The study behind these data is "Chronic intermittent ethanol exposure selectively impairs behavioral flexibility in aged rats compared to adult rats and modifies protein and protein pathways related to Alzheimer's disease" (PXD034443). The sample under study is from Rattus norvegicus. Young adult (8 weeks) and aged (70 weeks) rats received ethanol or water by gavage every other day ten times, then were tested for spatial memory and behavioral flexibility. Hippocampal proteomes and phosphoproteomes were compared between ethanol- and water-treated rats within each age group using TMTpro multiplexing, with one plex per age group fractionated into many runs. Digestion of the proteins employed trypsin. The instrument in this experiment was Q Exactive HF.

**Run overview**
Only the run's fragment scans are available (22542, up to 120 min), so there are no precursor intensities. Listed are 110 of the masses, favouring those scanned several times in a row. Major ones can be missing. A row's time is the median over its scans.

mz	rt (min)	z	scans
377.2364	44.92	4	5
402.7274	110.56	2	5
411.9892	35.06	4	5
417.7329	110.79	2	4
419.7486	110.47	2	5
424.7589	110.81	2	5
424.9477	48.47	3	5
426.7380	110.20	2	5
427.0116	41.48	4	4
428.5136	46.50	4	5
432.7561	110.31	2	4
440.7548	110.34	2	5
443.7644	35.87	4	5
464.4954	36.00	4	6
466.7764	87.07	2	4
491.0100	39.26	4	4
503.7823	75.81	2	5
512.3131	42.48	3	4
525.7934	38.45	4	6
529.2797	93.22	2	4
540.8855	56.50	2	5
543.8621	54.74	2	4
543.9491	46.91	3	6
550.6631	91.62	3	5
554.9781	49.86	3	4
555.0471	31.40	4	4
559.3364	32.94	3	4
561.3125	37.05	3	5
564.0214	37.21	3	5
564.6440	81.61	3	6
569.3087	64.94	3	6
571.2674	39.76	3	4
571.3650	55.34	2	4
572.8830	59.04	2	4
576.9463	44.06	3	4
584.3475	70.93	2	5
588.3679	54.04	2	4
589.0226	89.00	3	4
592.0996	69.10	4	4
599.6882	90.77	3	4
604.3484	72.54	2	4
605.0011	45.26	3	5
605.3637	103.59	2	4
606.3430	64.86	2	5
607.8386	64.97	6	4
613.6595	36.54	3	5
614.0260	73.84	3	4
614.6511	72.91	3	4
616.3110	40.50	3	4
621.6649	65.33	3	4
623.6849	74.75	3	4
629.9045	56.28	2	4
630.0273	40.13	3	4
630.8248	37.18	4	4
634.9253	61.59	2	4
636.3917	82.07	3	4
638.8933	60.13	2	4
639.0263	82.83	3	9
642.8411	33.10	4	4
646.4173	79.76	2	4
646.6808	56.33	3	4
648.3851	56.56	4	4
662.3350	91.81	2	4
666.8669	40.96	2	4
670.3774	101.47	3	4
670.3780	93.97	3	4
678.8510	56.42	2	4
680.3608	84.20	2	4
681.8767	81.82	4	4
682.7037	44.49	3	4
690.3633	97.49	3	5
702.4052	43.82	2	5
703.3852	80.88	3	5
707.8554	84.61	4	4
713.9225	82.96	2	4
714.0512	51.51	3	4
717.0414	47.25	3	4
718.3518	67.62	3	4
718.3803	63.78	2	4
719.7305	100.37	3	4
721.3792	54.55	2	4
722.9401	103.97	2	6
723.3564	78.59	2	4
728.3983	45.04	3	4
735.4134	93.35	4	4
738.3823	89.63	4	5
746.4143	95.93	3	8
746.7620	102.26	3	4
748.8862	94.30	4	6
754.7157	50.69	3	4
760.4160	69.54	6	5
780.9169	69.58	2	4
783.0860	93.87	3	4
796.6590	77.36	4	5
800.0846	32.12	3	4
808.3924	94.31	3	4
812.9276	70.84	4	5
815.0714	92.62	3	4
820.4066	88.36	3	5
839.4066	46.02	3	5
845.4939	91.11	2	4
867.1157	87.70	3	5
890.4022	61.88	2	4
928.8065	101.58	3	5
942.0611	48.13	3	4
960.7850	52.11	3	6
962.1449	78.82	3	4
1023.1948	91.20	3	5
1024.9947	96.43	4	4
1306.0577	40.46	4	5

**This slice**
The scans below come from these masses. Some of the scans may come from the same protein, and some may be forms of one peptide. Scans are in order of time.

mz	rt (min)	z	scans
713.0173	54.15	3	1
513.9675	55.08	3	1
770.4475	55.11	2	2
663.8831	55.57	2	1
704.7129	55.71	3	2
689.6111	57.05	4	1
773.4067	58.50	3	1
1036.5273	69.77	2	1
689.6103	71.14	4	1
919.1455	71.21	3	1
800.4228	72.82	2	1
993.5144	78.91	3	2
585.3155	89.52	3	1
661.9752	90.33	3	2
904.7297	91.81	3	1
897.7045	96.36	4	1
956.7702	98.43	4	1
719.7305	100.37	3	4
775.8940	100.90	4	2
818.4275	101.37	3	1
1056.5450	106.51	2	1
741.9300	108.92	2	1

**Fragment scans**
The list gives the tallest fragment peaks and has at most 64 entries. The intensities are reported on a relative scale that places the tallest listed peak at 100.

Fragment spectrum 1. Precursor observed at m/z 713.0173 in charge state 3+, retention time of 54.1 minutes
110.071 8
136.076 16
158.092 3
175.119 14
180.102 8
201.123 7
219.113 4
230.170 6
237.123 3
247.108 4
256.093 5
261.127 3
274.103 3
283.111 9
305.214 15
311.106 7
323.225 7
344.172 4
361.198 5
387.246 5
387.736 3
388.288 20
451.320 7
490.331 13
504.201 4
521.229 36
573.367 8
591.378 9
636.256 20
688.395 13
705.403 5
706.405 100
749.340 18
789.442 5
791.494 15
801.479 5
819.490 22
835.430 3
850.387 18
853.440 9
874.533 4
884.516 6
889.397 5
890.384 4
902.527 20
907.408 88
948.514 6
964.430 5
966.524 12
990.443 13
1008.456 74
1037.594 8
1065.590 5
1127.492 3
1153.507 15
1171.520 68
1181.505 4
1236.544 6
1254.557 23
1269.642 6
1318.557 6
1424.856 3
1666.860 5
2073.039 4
Interpretation: K[TMTpro]GTDIM[Oxidation]YTGTLDC[Carbamidomethyl]WR, fairly high; or [TMTpro]-KGTDIM[Oxidation]YTGTLDC[Carbamidomethyl]WR, very low
The peaks do not settle the modification site.
Fragment assignments (best match):
  175.119 y1
  361.198 y2
  521.229 y3
  636.256 y4
  749.340 y5
  850.387 y6
  907.408 y7
  1008.456 y8
  1171.520 y9
  1318.557 y10
  490.331 b2
  591.378 b3
  706.405 b4
  819.490 b5
  966.524 b6
  158.092 y1-NH3
  344.172 y2-NH3
  504.201 y3-NH3
  889.397 y7-H2O
  890.384 y7-NH3
  990.443 y8-H2O
  1153.507 y9-H2O
  1254.557 y10-CH4SO
  573.367 b3-H2O
  688.395 b4-H2O
  801.479 b5-H2O
  902.527 b6-CH4SO
  948.514 b6-H2O
  1065.590 b7-CH4SO
  1269.642 b9-H2O
  791.494 a5
  256.093 internal GTD-H2O
  261.127 internal IM[Oxidation]
  274.103 internal GTD
  283.111 internal M[Oxidation]Y-CO
  311.106 internal M[Oxidation]Y
  136.076 imm(Y)
  305.214 intact tag

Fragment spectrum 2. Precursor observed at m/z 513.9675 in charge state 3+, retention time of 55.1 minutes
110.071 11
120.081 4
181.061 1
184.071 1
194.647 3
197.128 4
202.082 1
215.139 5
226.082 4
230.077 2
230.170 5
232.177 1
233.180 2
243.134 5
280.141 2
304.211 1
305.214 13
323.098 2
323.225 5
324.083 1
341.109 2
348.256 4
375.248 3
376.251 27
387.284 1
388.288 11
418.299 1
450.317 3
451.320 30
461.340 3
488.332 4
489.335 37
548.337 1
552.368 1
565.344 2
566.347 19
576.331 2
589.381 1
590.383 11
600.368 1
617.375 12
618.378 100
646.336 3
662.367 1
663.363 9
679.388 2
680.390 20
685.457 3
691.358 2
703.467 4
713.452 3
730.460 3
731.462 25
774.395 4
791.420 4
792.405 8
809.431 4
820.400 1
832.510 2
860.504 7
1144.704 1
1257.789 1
Interpretation: [TMTpro]-ALELENDK[TMTpro], high
Fragment assignments:
  451.320 y1
  566.347 y2
  680.390 y3
  809.431 y4
  376.251 b1
  489.335 b2
  618.378 b3
  731.462 b4
  860.504 b5
  548.337 y2-H2O
  663.363 y3-NH3
  791.420 y4-H2O
  792.405 y4-NH3
  600.368 b3-H2O
  713.452 b4-H2O
  348.256 a1
  461.340 a2
  590.383 a3
  703.467 a4
  832.510 a5
  202.082 internal ND-CO
  215.139 internal LE-CO
  230.077 internal ND
  243.134 internal LE
  305.214 intact tag

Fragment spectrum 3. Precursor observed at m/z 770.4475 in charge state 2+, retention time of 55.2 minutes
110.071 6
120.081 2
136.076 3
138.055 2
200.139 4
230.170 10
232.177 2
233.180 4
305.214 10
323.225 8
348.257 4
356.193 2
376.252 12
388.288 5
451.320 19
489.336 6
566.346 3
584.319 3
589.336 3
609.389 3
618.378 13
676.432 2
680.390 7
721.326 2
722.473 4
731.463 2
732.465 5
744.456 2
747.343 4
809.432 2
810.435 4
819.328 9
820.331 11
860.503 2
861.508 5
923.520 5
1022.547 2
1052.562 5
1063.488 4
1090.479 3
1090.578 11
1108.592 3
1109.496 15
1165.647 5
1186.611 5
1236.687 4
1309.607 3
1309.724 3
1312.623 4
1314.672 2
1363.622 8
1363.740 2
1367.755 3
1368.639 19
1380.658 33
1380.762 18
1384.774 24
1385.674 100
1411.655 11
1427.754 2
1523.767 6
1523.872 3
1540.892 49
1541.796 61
The same neutral mass as scan 2, in a different charge state and at about the same time. The peaks in common include scan 2's b2, b3, b4, b5, y1, y2, y3 and y4.
Interpretation: [TMTpro]-ALELENDK[TMTpro], fairly high
Fragment assignments:
  451.320 y1
  566.346 y2
  680.390 y3
  809.432 y4
  376.252 b1
  489.336 b2
  618.378 b3
  731.463 b4
  860.503 b5
  348.257 a1
  305.214 intact tag

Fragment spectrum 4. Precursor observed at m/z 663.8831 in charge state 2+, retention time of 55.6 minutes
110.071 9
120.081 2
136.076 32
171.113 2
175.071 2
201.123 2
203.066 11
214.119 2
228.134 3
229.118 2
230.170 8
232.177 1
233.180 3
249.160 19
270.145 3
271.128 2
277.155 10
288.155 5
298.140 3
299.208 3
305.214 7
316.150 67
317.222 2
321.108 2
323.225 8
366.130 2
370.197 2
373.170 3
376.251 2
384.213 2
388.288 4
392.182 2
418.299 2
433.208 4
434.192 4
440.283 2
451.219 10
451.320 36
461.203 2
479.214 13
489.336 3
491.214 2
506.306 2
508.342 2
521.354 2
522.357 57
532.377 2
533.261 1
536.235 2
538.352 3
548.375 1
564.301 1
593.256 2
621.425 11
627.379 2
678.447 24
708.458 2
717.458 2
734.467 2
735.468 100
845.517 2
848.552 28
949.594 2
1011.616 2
Interpretation: SDLYIGGVAK[TMTpro], high
Fragment assignments:
  451.320 y1
  522.357 y2
  621.425 y3
  678.447 y4
  735.468 y5
  848.552 y6
  1011.616 y7
  203.066 b2
  316.150 b3
  479.214 b4
  298.140 b3-H2O
  461.203 b4-H2O
  175.071 a2
  288.155 a3
  451.219 a4
  171.113 internal IG
  201.123 internal DL-CO
  214.119 internal GGV
  228.134 internal IGG
  229.118 internal DL
  249.160 internal LY-CO
  277.155 internal LY
  392.182 internal DLY
  136.076 imm(Y)
  305.214 intact tag

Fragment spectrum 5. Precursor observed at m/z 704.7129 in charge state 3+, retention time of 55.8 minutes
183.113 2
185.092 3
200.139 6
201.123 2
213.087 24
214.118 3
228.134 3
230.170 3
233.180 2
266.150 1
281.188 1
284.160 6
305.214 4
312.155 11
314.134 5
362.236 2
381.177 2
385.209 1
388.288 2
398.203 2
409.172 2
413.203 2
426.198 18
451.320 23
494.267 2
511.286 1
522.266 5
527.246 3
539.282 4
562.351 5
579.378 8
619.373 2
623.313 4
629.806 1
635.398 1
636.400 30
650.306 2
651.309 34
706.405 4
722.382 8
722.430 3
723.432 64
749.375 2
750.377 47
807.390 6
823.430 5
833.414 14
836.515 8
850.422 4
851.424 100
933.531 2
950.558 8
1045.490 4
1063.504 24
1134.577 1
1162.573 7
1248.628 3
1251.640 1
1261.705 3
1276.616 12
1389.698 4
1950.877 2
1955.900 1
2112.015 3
Interpretation: [TMTpro]-GC[Carbamidomethyl]EVTPDVNISGQK[TMTpro], high
Fragment assignments:
  451.320 y1
  579.378 y2
  636.400 y3
  723.432 y4
  836.515 y5
  950.558 y6
  1261.705 y9
  362.236 b1
  522.266 b2
  651.309 b3
  750.377 b4
  851.424 b5
  1063.504 b7
  1162.573 b8
  1276.616 b9
  1389.698 b10
  562.351 y2-NH3
  619.373 y3-NH3
  706.405 y4-NH3
  933.531 y6-NH3
  833.414 b5-H2O
  1045.490 b7-H2O
  494.267 a2
  623.313 a3
  722.382 a4
  823.430 a5
  1134.577 a8
  1248.628 a9
  183.113 internal VT-H2O
  185.092 internal PD-CO
  200.139 internal NI-CO
  201.123 internal VT
  213.087 internal PD
  214.118 internal VN
  228.134 internal NI
  312.155 internal PDV
  314.134 internal TPD
  413.203 internal VTPD
  426.198 internal PDVN
  539.282 internal PDVNI
  305.214 intact tag

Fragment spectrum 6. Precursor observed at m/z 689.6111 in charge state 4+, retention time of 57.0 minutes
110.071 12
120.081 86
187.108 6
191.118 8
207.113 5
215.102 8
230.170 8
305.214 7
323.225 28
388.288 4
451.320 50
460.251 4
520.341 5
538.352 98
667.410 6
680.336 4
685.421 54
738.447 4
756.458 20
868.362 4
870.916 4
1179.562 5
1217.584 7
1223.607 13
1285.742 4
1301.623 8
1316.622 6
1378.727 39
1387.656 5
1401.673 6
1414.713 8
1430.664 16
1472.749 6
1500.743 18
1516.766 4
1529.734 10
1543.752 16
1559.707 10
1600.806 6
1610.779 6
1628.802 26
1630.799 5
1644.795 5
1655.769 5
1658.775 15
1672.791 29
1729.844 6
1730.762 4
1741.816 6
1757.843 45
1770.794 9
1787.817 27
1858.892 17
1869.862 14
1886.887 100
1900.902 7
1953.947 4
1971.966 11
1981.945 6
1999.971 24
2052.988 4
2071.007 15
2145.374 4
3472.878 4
Interpretation: [TMTpro]-VDLENHC[Carbamidomethyl]QSLQEELAFSK[TMTpro], high
Fragment assignments:
  451.320 y1
  538.352 y2
  685.421 y3
  756.458 y4
  1387.656 b9
  1500.743 b10
  1628.802 b11
  1757.843 b12
  1886.887 b13
  1999.971 b14
  2071.007 b15
  520.341 y2-H2O
  667.410 y3-H2O
  738.447 y4-H2O
  1610.779 b11-H2O
  870.916 b12-NH3²⁺
  1869.862 b13-NH3
  1981.945 b14-H2O
  2052.988 b15-H2O
  1472.749 a10
  1600.806 a11
  1729.844 a12
  1858.892 a13
  1971.966 a14
  110.071 imm(H)
  120.081 imm(F)
  305.214 intact tag

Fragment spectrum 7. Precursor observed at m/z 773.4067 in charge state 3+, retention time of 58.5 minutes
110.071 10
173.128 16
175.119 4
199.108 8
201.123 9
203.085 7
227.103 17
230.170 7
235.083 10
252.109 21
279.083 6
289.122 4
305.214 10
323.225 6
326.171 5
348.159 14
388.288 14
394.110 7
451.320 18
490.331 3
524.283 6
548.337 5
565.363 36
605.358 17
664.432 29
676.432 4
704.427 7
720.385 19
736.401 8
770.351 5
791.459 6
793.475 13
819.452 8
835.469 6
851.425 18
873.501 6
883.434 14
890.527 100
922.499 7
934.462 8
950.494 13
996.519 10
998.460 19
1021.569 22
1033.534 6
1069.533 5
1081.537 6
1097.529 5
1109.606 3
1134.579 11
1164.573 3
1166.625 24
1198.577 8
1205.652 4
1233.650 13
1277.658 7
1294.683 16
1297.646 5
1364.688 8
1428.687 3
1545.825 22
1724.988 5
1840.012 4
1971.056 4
Interpretation: SIM[Oxidation]MDGK[TMTpro]DVMPEVNK[TMTpro], fairly high
Fragment assignments:
  451.320 y1
  565.363 y2
  664.432 y3
  793.475 y4
  890.527 y5
  1021.569 y6
  1724.988 y10
  1840.012 y11
  1971.056 y12
  201.123 b2
  348.159 b3
  1198.577 b8
  1297.646 b9
  1428.687 b10
  548.337 y2-NH3
  873.501 y5-NH3
  1134.579 b8-CH4SO
  1233.650 b9-CH4SO
  1364.688 b10-CH4SO
  173.128 a2
  199.108 internal PE-CO
  227.103 internal PE
  279.083 internal M[Oxidation]M
  326.171 internal PEV
  394.110 internal M[Oxidation]MD
  490.331 internal GK[TMTpro]
  605.358 internal DGK[TMTpro]
  704.427 internal GK[TMTpro]DV
  720.385 internal DGK[TMTpro]D
  736.401 internal MDGK[TMTpro]
  305.214 intact tag

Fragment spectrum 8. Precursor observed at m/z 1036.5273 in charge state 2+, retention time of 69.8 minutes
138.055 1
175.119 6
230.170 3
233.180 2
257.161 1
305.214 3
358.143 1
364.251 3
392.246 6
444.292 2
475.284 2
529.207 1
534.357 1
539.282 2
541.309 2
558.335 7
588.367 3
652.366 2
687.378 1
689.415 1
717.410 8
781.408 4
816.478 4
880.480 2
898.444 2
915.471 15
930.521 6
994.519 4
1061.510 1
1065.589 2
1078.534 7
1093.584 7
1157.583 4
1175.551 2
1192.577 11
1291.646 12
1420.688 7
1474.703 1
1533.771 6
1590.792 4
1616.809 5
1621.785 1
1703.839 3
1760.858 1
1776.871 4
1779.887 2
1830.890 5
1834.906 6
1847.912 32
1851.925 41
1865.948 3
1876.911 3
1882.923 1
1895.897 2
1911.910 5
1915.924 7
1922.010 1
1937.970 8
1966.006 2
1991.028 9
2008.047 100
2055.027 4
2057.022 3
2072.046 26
Interpretation: [TMTpro]-SM[Oxidation]LEVNYPMENGIVR, high
Fragment assignments:
  175.119 y1
  444.292 y4
  558.335 y5
  687.378 y6
  915.471 y8
  1078.534 y9
  1192.577 y10
  1291.646 y11
  1420.688 y12
  1533.771 y13
  392.246 b1
  539.282 b2
  652.366 b3
  781.408 b4
  880.480 b5
  994.519 b6
  1157.583 b7
  257.161 y2-NH3
  541.309 y5-NH3
  898.444 y8-NH3
  1061.510 y9-NH3
  1175.551 y10-NH3
  1616.809 y14-CH4SO
  475.284 b2-CH4SO
  588.367 b3-CH4SO
  717.410 b4-CH4SO
  816.478 b5-CH4SO
  930.521 b6-CH4SO
  1093.584 b7-CH4SO
  1621.785 b12-CH4SO
  364.251 a1
  2072.046 parent
  358.143 internal PME
  529.207 internal PMENG
  305.214 intact tag

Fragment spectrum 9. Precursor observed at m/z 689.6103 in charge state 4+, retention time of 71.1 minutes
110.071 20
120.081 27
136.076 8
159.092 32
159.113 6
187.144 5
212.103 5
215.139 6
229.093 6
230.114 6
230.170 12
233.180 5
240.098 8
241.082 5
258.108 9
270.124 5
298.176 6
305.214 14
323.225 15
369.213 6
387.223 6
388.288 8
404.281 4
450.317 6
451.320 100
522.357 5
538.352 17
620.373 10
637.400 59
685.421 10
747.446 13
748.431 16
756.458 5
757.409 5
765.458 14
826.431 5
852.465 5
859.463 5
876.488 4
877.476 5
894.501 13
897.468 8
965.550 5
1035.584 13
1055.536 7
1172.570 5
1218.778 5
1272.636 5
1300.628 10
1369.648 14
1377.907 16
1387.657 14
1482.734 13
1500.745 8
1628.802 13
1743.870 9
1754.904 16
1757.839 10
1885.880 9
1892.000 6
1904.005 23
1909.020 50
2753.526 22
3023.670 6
The same precursor as scan 6, but 14 min later. The peaks in common include that scan's b9, b10, b11, b12, y1, y2, y3 and y4.
Interpretation: [TMTpro]-VDLENHC[Carbamidomethyl]QSLQEELAFSK[TMTpro], high
Fragment assignments:
  451.320 y1
  538.352 y2
  685.421 y3
  756.458 y4
  404.281 b1
  1172.570 b7
  1300.628 b8
  1387.657 b9
  1500.745 b10
  1628.802 b11
  1757.839 b12
  1369.648 b9-H2O
  1482.734 b10-H2O
  1272.636 a8
  110.071 imm(H)
  120.081 imm(F)
  305.214 intact tag

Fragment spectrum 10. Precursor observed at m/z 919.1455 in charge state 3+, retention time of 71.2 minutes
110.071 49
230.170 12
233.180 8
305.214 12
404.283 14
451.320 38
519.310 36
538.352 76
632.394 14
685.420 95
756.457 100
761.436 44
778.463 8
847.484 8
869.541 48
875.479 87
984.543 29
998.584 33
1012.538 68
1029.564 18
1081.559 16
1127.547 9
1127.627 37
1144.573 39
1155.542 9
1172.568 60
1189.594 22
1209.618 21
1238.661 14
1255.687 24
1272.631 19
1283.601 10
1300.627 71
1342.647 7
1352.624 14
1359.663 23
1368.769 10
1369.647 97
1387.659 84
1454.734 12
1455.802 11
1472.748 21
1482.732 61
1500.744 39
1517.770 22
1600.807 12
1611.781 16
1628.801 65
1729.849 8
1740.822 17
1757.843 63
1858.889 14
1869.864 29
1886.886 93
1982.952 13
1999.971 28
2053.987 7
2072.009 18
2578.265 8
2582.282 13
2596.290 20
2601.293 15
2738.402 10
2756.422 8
The same neutral mass as scan 6, in a different charge state, but 14 min later. Recurring here: scan 6's b11, b12, b13, b14, y1, y2, y3 and y4.
Interpretation: [TMTpro]-VDLENHC[Carbamidomethyl]QSLQEELAFSK[TMTpro], high
Fragment assignments:
  451.320 y1
  538.352 y2
  685.420 y3
  756.457 y4
  869.541 y5
  998.584 y6
  1127.627 y7
  1255.687 y8
  1368.769 y9
  1455.802 y10
  404.283 b1
  519.310 b2
  632.394 b3
  761.436 b4
  875.479 b5
  1012.538 b6
  1172.568 b7
  1300.627 b8
  1387.659 b9
  1500.744 b10
  1628.801 b11
  1757.843 b12
  1886.886 b13
  1999.971 b14
  1238.661 y8-NH3
  1155.542 b7-NH3
  1283.601 b8-NH3
  1369.647 b9-H2O
  1482.732 b10-H2O
  1611.781 b11-NH3
  1740.822 b12-NH3
  1869.864 b13-NH3
  1982.952 b14-NH3
  2053.987 b15-NH3
  847.484 a5
  984.543 a6
  1144.573 a7
  1272.631 a8
  1359.663 a9
  1472.748 a10
  1600.807 a11
  1729.849 a12
  1858.889 a13
  110.071 imm(H)
  305.214 intact tag

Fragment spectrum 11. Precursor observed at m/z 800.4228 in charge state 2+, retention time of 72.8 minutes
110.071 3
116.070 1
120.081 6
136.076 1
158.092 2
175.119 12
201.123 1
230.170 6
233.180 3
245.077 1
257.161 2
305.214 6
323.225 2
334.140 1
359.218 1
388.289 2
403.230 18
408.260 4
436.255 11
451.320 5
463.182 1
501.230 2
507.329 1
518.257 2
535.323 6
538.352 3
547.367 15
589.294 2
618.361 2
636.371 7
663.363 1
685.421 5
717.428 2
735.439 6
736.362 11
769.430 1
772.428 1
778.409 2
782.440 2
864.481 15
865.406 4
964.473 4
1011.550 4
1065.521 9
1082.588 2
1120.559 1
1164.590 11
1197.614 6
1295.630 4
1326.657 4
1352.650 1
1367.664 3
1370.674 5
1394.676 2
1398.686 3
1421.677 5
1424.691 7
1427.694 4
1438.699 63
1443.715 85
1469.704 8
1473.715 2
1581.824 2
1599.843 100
Interpretation: [TMTpro]-MVTVEFADEVR, high
Fragment assignments:
  175.119 y1
  403.230 y3
  518.257 y4
  589.294 y5
  736.362 y6
  865.406 y7
  964.473 y8
  1065.521 y9
  1164.590 y10
  436.255 b1
  535.323 b2
  636.371 b3
  735.439 b4
  864.481 b5
  1011.550 b6
  1082.588 b7
  1197.614 b8
  1326.657 b9
  158.092 y1-NH3
  257.161 y2-NH3
  501.230 y4-NH3
  618.361 b3-H2O
  717.428 b4-H2O
  408.260 a1
  507.329 a2
  1599.843 parent
  334.140 internal FAD
  463.182 internal EFAD
  120.081 imm(F)
  305.214 intact tag

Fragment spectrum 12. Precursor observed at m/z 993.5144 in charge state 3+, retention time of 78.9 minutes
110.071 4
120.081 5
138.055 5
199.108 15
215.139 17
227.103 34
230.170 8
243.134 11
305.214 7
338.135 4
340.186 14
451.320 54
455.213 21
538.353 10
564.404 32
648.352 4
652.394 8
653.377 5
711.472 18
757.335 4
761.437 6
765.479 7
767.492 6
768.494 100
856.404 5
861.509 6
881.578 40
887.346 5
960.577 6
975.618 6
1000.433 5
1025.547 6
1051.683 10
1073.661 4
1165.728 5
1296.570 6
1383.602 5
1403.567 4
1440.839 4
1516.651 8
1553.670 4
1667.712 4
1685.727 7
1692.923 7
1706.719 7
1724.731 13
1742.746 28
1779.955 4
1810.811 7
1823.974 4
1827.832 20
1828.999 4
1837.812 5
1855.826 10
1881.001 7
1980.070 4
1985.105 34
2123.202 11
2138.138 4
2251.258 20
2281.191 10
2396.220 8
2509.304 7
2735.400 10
Interpretation: IEPELDGSSAVTSHDSSTNGLIGFIK[TMTpro], high
Fragment assignments:
  451.320 y1
  564.404 y2
  711.472 y3
  768.494 y4
  881.578 y5
  1051.683 y7
  1165.728 y8
  1440.839 y11
  1692.923 y13
  1779.955 y14
  1881.001 y15
  1980.070 y16
  2138.138 y18
  243.134 b2
  340.186 b3
  215.139 a2
  199.108 internal EP-CO
  227.103 internal EP
  455.213 internal PELD
  110.071 imm(H)
  120.081 imm(F)
  305.214 intact tag

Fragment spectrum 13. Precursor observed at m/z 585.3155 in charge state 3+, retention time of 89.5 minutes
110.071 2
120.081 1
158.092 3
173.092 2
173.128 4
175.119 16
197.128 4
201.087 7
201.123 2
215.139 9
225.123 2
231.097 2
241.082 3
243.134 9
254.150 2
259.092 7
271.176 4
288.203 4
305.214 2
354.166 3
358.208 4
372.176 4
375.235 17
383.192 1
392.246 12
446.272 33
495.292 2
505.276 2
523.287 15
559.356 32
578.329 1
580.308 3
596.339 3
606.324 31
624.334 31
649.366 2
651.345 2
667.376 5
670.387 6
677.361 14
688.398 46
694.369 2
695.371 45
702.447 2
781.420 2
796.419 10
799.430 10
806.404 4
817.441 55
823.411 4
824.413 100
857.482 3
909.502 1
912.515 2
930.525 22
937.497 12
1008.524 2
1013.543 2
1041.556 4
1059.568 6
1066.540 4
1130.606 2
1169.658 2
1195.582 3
Interpretation: [TMTpro]-SMTAELEELASIR, high
Fragment assignments:
  175.119 y1
  288.203 y2
  375.235 y3
  446.272 y4
  559.356 y5
  688.398 y6
  817.441 y7
  930.525 y8
  1059.568 y9
  1130.606 y10
  392.246 b1
  523.287 b2
  624.334 b3
  695.371 b4
  824.413 b5
  937.497 b6
  1066.540 b7
  1195.582 b8
  158.092 y1-NH3
  271.176 y2-NH3
  358.208 y3-NH3
  670.387 y6-H2O
  799.430 y7-H2O
  912.515 y8-H2O
  1041.556 y9-H2O
  505.276 b2-H2O
  606.324 b3-H2O
  677.361 b4-H2O
  806.404 b5-H2O
  495.292 a2
  596.339 a3
  667.376 a4
  796.419 a5
  909.502 a6
  173.092 internal TA
  173.128 internal SI-CO
  201.087 internal AE
  201.123 internal SI
  215.139 internal EL-CO
  225.123 internal EL-H2O
  231.097 internal EE-CO
  241.082 internal EE-H2O
  243.134 internal EL
  259.092 internal EE
  354.166 internal ELE-H2O
  372.176 internal ELE
  305.214 intact tag

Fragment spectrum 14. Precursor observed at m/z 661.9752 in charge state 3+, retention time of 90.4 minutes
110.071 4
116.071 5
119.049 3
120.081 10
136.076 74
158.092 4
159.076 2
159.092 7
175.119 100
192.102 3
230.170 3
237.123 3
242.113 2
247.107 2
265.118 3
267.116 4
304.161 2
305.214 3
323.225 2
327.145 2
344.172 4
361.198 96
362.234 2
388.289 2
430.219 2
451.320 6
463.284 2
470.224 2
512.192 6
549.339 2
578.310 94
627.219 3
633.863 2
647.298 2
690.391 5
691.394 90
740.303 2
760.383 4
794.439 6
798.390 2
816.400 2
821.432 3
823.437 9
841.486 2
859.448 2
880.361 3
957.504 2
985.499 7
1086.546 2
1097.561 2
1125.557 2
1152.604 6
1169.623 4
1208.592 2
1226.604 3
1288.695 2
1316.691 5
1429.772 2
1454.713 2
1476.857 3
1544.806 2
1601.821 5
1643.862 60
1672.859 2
Interpretation: [TMTpro]-GTDIMYTGTLDC[Trioxidation]WR, fairly high
Fragment assignments:
  175.119 y1
  361.198 y2
  512.192 y3
  627.219 y4
  740.303 y5
  362.234 b1
  463.284 b2
  578.310 b3
  691.394 b4
  985.499 b6
  1086.546 b7
  158.092 y1-NH3
  344.172 y2-NH3
  880.361 y7-H2O
  1125.557 b8-H2O
  1226.604 b9-H2O
  1454.713 b11-H2O
  957.504 a6
  159.076 internal TG
  237.123 internal YT-CO
  247.107 internal YT-H2O
  265.118 internal YT
  136.076 imm(Y)
  159.092 imm(W)
  305.214 intact tag

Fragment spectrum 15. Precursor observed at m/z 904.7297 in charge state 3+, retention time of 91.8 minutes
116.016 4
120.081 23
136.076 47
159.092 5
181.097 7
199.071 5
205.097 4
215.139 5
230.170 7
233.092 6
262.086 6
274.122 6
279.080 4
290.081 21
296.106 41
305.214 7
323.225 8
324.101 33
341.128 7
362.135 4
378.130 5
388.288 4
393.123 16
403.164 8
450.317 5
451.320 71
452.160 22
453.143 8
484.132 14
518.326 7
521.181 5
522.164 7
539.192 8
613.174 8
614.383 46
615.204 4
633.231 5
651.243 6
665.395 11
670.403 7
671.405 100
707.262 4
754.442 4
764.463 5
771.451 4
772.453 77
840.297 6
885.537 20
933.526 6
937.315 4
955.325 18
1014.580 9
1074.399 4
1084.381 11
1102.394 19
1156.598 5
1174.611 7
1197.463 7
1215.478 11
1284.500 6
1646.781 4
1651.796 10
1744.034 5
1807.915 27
Interpretation: C[Carbamidomethyl]YQSWDDFIC[Carbamidomethyl]YC[Carbamidomethyl]ELTGYK[TMTpro], high
Fragment assignments:
  451.320 y1
  614.383 y2
  671.405 y3
  772.453 y4
  885.537 y5
  1014.580 y6
  1174.611 y7
  324.101 b2
  452.160 b3
  539.192 b4
  840.297 b6
  955.325 b7
  1102.394 b8
  1215.478 b9
  754.442 y4-H2O
  1156.598 y7-H2O
  521.181 b4-H2O
  522.164 b4-NH3
  707.262 b5-H2O
  937.315 b7-H2O
  1084.381 b8-H2O
  1197.463 b9-H2O
  296.106 a2
  1074.399 a8
  215.139 internal LT
  262.086 internal C[Carbamidomethyl]E-CO
  274.122 internal IC[Carbamidomethyl]
  290.081 internal C[Carbamidomethyl]E
  378.130 internal DDF
  403.164 internal C[Carbamidomethyl]EL
  453.143 internal YC[Carbamidomethyl]E
  484.132 internal C[Carbamidomethyl]YC[Carbamidomethyl]
  613.174 internal C[Carbamidomethyl]YC[Carbamidomethyl]E
  120.081 imm(F)
  136.076 imm(Y)
  159.092 imm(W)
  305.214 intact tag

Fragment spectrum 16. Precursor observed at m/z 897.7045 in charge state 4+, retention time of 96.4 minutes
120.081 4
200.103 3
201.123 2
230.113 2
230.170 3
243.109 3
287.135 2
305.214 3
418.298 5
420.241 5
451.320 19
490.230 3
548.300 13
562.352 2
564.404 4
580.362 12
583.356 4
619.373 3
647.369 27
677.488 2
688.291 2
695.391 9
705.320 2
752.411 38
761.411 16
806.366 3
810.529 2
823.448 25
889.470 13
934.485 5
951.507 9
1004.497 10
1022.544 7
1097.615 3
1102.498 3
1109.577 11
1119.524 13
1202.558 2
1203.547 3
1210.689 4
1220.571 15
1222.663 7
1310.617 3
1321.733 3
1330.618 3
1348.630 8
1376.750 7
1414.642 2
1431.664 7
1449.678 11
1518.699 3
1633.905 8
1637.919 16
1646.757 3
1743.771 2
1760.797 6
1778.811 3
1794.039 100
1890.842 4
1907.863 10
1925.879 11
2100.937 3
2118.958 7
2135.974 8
Interpretation: [TMTpro]-DQVNQDDTQTSQNFLDIVLSAQAGDEK[TMTpro], high
Fragment assignments:
  451.320 y1
  580.362 y2
  695.391 y3
  752.411 y4
  823.448 y5
  951.507 y6
  1022.544 y7
  1109.577 y8
  1222.663 y9
  1321.733 y10
  420.241 b1
  548.300 b2
  647.369 b3
  761.411 b4
  889.470 b5
  1004.497 b6
  1119.524 b7
  1220.571 b8
  1348.630 b9
  1449.678 b10
  1778.811 b13
  1925.879 b14
  562.352 y2-H2O
  934.485 y6-NH3
  1102.498 b7-NH3
  1202.558 b8-H2O
  1203.547 b8-NH3
  1330.618 b9-H2O
  1431.664 b10-H2O
  1518.699 b11-H2O
  1646.757 b12-H2O
  1760.797 b13-H2O
  1907.863 b14-H2O
  2135.974 b16-H2O
  619.373 a3
  200.103 internal AQ
  201.123 internal LS
  230.113 internal TQ
  243.109 internal NQ
  287.135 internal SAQ
  490.230 internal NFLD
  120.081 imm(F)
  305.214 intact tag

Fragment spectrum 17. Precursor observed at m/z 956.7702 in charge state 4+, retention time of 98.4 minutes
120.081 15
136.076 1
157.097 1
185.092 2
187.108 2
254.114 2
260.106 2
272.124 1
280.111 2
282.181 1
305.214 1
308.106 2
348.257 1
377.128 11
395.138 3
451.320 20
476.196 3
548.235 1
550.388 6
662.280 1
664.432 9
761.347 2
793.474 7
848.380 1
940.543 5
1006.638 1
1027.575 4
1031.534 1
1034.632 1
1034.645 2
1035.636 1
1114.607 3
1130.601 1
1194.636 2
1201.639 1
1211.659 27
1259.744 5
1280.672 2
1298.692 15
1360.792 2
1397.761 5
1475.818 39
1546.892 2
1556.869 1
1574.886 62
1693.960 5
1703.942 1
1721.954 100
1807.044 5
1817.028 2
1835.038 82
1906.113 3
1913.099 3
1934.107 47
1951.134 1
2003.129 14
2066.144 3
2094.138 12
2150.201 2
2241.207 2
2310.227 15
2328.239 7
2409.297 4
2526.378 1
Interpretation: [TMTpro]-LRPLSYPQTDVFLVC[Carbamidomethyl]FSVVSPSSFENVK[TMTpro], high
Fragment assignments:
  451.320 y1
  550.388 y2
  664.432 y3
  793.474 y4
  940.543 y5
  1027.575 y6
  1114.607 y7
  1211.659 y8
  1298.692 y9
  1397.761 y10
  1034.632 b6
  1259.744 b8
  1360.792 b9
  1475.818 b10
  1574.886 b11
  1721.954 b12
  1835.038 b13
  1934.107 b14
  2094.138 b15
  2241.207 b16
  2328.239 b17
  2526.378 b19
  1194.636 y8-NH3
  1280.672 y9-H2O
  1556.869 b11-H2O
  1703.942 b12-H2O
  1817.028 b13-H2O
  2310.227 b17-H2O
  2409.297 b18-H2O
  1006.638 a6
  1546.892 a11
  1693.960 a12
  1807.044 a13
  1906.113 a14
  2066.144 a15
  157.097 internal SP-CO
  185.092 internal SP
  187.108 internal SV
  254.114 internal SPS-H2O
  260.106 internal VC[Carbamidomethyl]
  272.124 internal SPS
  280.111 internal C[Carbamidomethyl]F-CO
  308.106 internal C[Carbamidomethyl]F
  377.128 internal C[Carbamidomethyl]FS-H2O
  395.138 internal C[Carbamidomethyl]FS
  548.235 internal PSSFE
  662.280 internal PSSFEN
  120.081 imm(F)
  136.076 imm(Y)
  305.214 intact tag
  1035.636 b6 isotope

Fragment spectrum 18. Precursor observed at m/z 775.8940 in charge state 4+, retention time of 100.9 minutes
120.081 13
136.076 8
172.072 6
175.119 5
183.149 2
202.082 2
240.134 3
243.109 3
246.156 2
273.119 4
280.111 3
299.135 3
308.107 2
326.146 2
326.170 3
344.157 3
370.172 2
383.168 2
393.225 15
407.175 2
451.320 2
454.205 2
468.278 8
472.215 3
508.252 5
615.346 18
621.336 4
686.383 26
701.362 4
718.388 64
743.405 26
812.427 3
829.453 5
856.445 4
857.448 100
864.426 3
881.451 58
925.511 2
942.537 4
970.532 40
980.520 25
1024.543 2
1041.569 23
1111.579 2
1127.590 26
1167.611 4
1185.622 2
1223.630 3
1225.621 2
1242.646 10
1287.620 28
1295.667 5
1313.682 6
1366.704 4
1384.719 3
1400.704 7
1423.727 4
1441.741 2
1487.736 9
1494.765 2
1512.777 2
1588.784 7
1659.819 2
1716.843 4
Interpretation: [TMTpro]-YFAGNLASGGAAGATSLC[Carbamidomethyl]FVYPLDFAR, high
Fragment assignments:
  175.119 y1
  246.156 y2
  393.225 y3
  508.252 y4
  621.336 y5
  718.388 y6
  881.451 y7
  980.520 y8
  1127.590 y9
  1287.620 y10
  1400.704 y11
  1487.736 y12
  1588.784 y13
  1659.819 y14
  1716.843 y15
  468.278 b1
  615.346 b2
  686.383 b3
  743.405 b4
  857.448 b5
  970.532 b6
  1041.569 b7
  1185.622 b9
  1242.646 b10
  1313.682 b11
  1384.719 b12
  1441.741 b13
  1512.777 b14
  701.362 y6-NH3
  864.426 y7-NH3
  1024.543 b7-NH3
  1111.579 b8-NH3
  1167.611 b9-H2O
  1225.621 b10-NH3
  1295.667 b11-H2O
  1366.704 b12-H2O
  1423.727 b13-H2O
  1494.765 b14-H2O
  829.453 a5
  942.537 a6
  172.072 internal GN
  202.082 internal SGG
  243.109 internal AGN
  273.119 internal ASGG
  280.111 internal C[Carbamidomethyl]F-CO
  308.107 internal C[Carbamidomethyl]F
  326.170 internal PLD
  407.175 internal C[Carbamidomethyl]FV
  120.081 imm(F)
  136.076 imm(Y)

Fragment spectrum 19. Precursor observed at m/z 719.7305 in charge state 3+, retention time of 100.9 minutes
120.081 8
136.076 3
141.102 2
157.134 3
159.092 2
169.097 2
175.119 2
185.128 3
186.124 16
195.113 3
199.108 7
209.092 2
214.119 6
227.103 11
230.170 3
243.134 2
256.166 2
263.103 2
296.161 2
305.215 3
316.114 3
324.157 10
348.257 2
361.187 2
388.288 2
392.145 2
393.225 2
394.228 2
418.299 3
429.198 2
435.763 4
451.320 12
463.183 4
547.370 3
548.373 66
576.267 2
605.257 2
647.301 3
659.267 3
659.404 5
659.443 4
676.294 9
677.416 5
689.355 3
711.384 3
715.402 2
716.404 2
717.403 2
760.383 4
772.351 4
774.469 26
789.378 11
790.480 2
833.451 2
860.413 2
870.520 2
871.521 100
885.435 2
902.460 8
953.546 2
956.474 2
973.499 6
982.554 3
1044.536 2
Interpretation: NVFDEAILAALEPPEPK[TMTpro], high
Fragment assignments:
  451.320 y1
  548.373 y2
  677.416 y3
  774.469 y4
  871.521 y5
  214.119 b2
  361.187 b3
  605.257 b5
  676.294 b6
  789.378 b7
  902.460 b8
  973.499 b9
  1044.536 b10
  659.404 y3-H2O
  982.554 y6-H2O
  659.267 b6-NH3
  772.351 b7-NH3
  885.435 b8-NH3
  956.474 b9-NH3
  186.124 a2
  157.134 internal AI-CO
  185.128 internal AI
  195.113 internal PP
  199.108 internal EP-CO
  209.092 internal EP-H2O
  227.103 internal EP
  243.134 internal LE
  256.166 internal LAA
  263.103 internal FD
  316.114 internal DEA
  324.157 internal EPP
  392.145 internal FDE
  429.198 internal DEAI
  463.183 internal FDEA
  120.081 imm(F)
  305.215 intact tag

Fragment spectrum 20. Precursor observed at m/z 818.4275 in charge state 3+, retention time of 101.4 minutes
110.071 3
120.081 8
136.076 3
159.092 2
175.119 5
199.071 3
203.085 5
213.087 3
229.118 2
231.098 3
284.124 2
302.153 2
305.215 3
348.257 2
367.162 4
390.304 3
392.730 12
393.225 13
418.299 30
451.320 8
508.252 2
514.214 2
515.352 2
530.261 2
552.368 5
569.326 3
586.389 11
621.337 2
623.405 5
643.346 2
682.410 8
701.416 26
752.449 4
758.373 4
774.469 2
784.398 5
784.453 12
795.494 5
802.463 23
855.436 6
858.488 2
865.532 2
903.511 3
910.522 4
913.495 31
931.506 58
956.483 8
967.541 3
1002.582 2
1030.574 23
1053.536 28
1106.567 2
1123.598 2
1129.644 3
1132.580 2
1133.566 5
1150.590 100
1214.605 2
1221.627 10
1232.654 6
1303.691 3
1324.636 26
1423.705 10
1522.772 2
Interpretation: [TMTpro]-LPADTEVVCAPPTAYIDFAR, high
Fragment assignments:
  175.119 y1
  393.225 y3
  508.252 y4
  621.337 y5
  784.398 y6
  855.436 y7
  956.483 y8
  1053.536 y9
  1150.590 y10
  1221.627 y11
  1324.636 y12
  1423.705 y13
  1522.772 y14
  418.299 b1
  515.352 b2
  586.389 b3
  701.416 b4
  802.463 b5
  931.506 b6
  1030.574 b7
  1129.644 b8
  1232.654 b9
  1303.691 b10
  1132.580 y10-H2O
  1133.566 y10-NH3
  784.453 b5-H2O
  913.495 b6-H2O
  390.304 a1
  774.469 a5
  903.511 a6
  1002.582 a7
  203.085 internal VC
  213.087 internal TE-H2O
  229.118 internal EV
  231.098 internal TE
  284.124 internal PAD
  302.153 internal VVC
  514.214 internal PADTE
  530.261 internal PPTAY
  643.346 internal PPTAYI
  120.081 imm(F)
  136.076 imm(Y)
  305.215 intact tag

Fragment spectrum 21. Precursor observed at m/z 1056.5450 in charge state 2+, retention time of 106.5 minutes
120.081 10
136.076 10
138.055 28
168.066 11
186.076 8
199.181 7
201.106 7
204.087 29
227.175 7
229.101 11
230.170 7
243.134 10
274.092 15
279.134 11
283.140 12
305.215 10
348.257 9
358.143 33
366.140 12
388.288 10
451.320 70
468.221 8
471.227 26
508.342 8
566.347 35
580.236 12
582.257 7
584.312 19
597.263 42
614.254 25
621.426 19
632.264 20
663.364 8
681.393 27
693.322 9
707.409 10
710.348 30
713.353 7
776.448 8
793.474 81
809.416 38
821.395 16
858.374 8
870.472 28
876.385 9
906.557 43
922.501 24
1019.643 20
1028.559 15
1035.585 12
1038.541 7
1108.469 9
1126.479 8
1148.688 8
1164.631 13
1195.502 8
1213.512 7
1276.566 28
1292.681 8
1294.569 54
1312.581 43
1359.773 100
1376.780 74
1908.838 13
Interpretation: unassigned

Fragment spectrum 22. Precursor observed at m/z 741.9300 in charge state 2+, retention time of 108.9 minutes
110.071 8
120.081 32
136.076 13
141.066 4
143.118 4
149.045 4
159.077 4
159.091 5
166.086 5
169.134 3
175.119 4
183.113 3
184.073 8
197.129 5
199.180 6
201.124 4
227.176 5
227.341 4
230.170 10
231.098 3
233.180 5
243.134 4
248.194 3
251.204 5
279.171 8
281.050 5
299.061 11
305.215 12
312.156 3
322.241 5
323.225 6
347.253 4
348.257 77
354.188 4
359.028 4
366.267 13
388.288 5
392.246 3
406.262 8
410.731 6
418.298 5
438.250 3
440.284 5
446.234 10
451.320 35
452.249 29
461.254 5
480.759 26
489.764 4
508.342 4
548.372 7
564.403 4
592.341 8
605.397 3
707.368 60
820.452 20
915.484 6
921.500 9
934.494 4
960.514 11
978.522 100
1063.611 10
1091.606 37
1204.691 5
Interpretation: [TMTpro]-TWDLTGLLLF, high
Fragment assignments:
  166.086 y1
  279.171 y2
  406.262 b1
  592.341 b2
  707.368 b3
  820.452 b4
  921.500 b5
  978.522 b6
  1091.606 b7
  1204.691 b8
  960.514 b6-H2O
  1063.611 a7
  141.066 internal TG-H2O
  159.077 internal TG
  199.180 internal LL-CO
  227.176 internal LL
  120.081 imm(F)
  159.091 imm(W)
  305.215 intact tag

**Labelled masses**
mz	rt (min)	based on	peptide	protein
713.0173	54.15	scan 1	K[TMTpro]GTDIM[Oxidation]YTGTLDC[Carbamidomethyl]WR (site uncertain)	Slc25a5
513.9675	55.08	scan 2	[TMTpro]-ALELENDK[TMTpro]	Lmnb2
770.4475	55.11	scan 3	[TMTpro]-ALELENDK[TMTpro]	Lmnb2
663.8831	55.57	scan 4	SDLYIGGVAK[TMTpro]	Nrxn1
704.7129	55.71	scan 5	[TMTpro]-GC[Carbamidomethyl]EVTPDVNISGQK[TMTpro]	Fermt2
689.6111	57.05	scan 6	[TMTpro]-VDLENHC[Carbamidomethyl]QSLQEELAFSK[TMTpro]	Lmnb2
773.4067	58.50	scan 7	SIM[Oxidation]MDGK[TMTpro]DVMPEVNK[TMTpro]	Gpi
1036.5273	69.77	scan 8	[TMTpro]-SM[Oxidation]LEVNYPMENGIVR	Actr2
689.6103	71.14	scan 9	[TMTpro]-VDLENHC[Carbamidomethyl]QSLQEELAFSK[TMTpro]	Lmnb2
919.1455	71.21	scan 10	[TMTpro]-VDLENHC[Carbamidomethyl]QSLQEELAFSK[TMTpro]	Lmnb2
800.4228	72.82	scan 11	[TMTpro]-MVTVEFADEVR	Fermt2
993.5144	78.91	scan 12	IEPELDGSSAVTSHDSSTNGLIGFIK[TMTpro]	Gpi
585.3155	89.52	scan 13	[TMTpro]-SMTAELEELASIR	Shank3
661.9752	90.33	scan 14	[TMTpro]-GTDIMYTGTLDC[Trioxidation]WR	Slc25a5
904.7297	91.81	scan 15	C[Carbamidomethyl]YQSWDDFIC[Carbamidomethyl]YC[Carbamidomethyl]ELTGYK[TMTpro]	Cntnap1
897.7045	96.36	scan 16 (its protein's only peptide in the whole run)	[TMTpro]-DQVNQDDTQTSQNFLDIVLSAQAGDEK[TMTpro]	Cyp4x1 (rests on one peptide)
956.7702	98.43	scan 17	[TMTpro]-LRPLSYPQTDVFLVC[Carbamidomethyl]FSVVSPSSFENVK[TMTpro]	Cdc42
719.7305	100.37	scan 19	NVFDEAILAALEPPEPK[TMTpro]	Cdc42
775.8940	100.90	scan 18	[TMTpro]-YFAGNLASGGAAGATSLC[Carbamidomethyl]FVYPLDFAR	Slc25a5 (or a close relative)
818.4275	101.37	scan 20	[TMTpro]-LPADTEVVCAPPTAYIDFAR	Tpi1
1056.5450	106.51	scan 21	not assigned	-
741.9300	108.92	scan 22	[TMTpro]-TWDLTGLLLF	Cntnap1

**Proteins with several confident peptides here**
- Scans 1, 14 and 18: 3 peptides of ADP/ATP translocase 2 (Slc25a5, Q09073). These scans cover residues 112-138 and 245-259 of its 298 residues. 1 of the peptides could also come from a close relative.
- Scans 2, 3, 6, 9 and 10: 2 peptides of Lamin B2 (Lmnb2, A0A8I5ZMS1). These scans cover residues 62-69 and 202-219 of its 585 residues.
- Scans 5 and 11: 2 peptides of FERM domain containing kindlin 2 (Fermt2, A0A8I6G699). These scans cover residues 672-685 and 870-880 of its 927 residues.
- Scans 7 and 12: 2 peptides of Glucose-6-phosphate isomerase (Gpi, Q6P6V0). These scans cover residues 110-124 and 525-550 of its 558 residues.
- Scans 15 and 22: 2 peptides of Contactin-associated protein 1 (Cntnap1, P97846). These scans cover residues 392-401 and 556-573 of its 1381 residues.
- Scans 17 and 19: 2 peptides of Cell division control protein 42 homolog (Cdc42, Q8CFN2). These scans cover residues 67-94 and 167-183 of its 191 residues.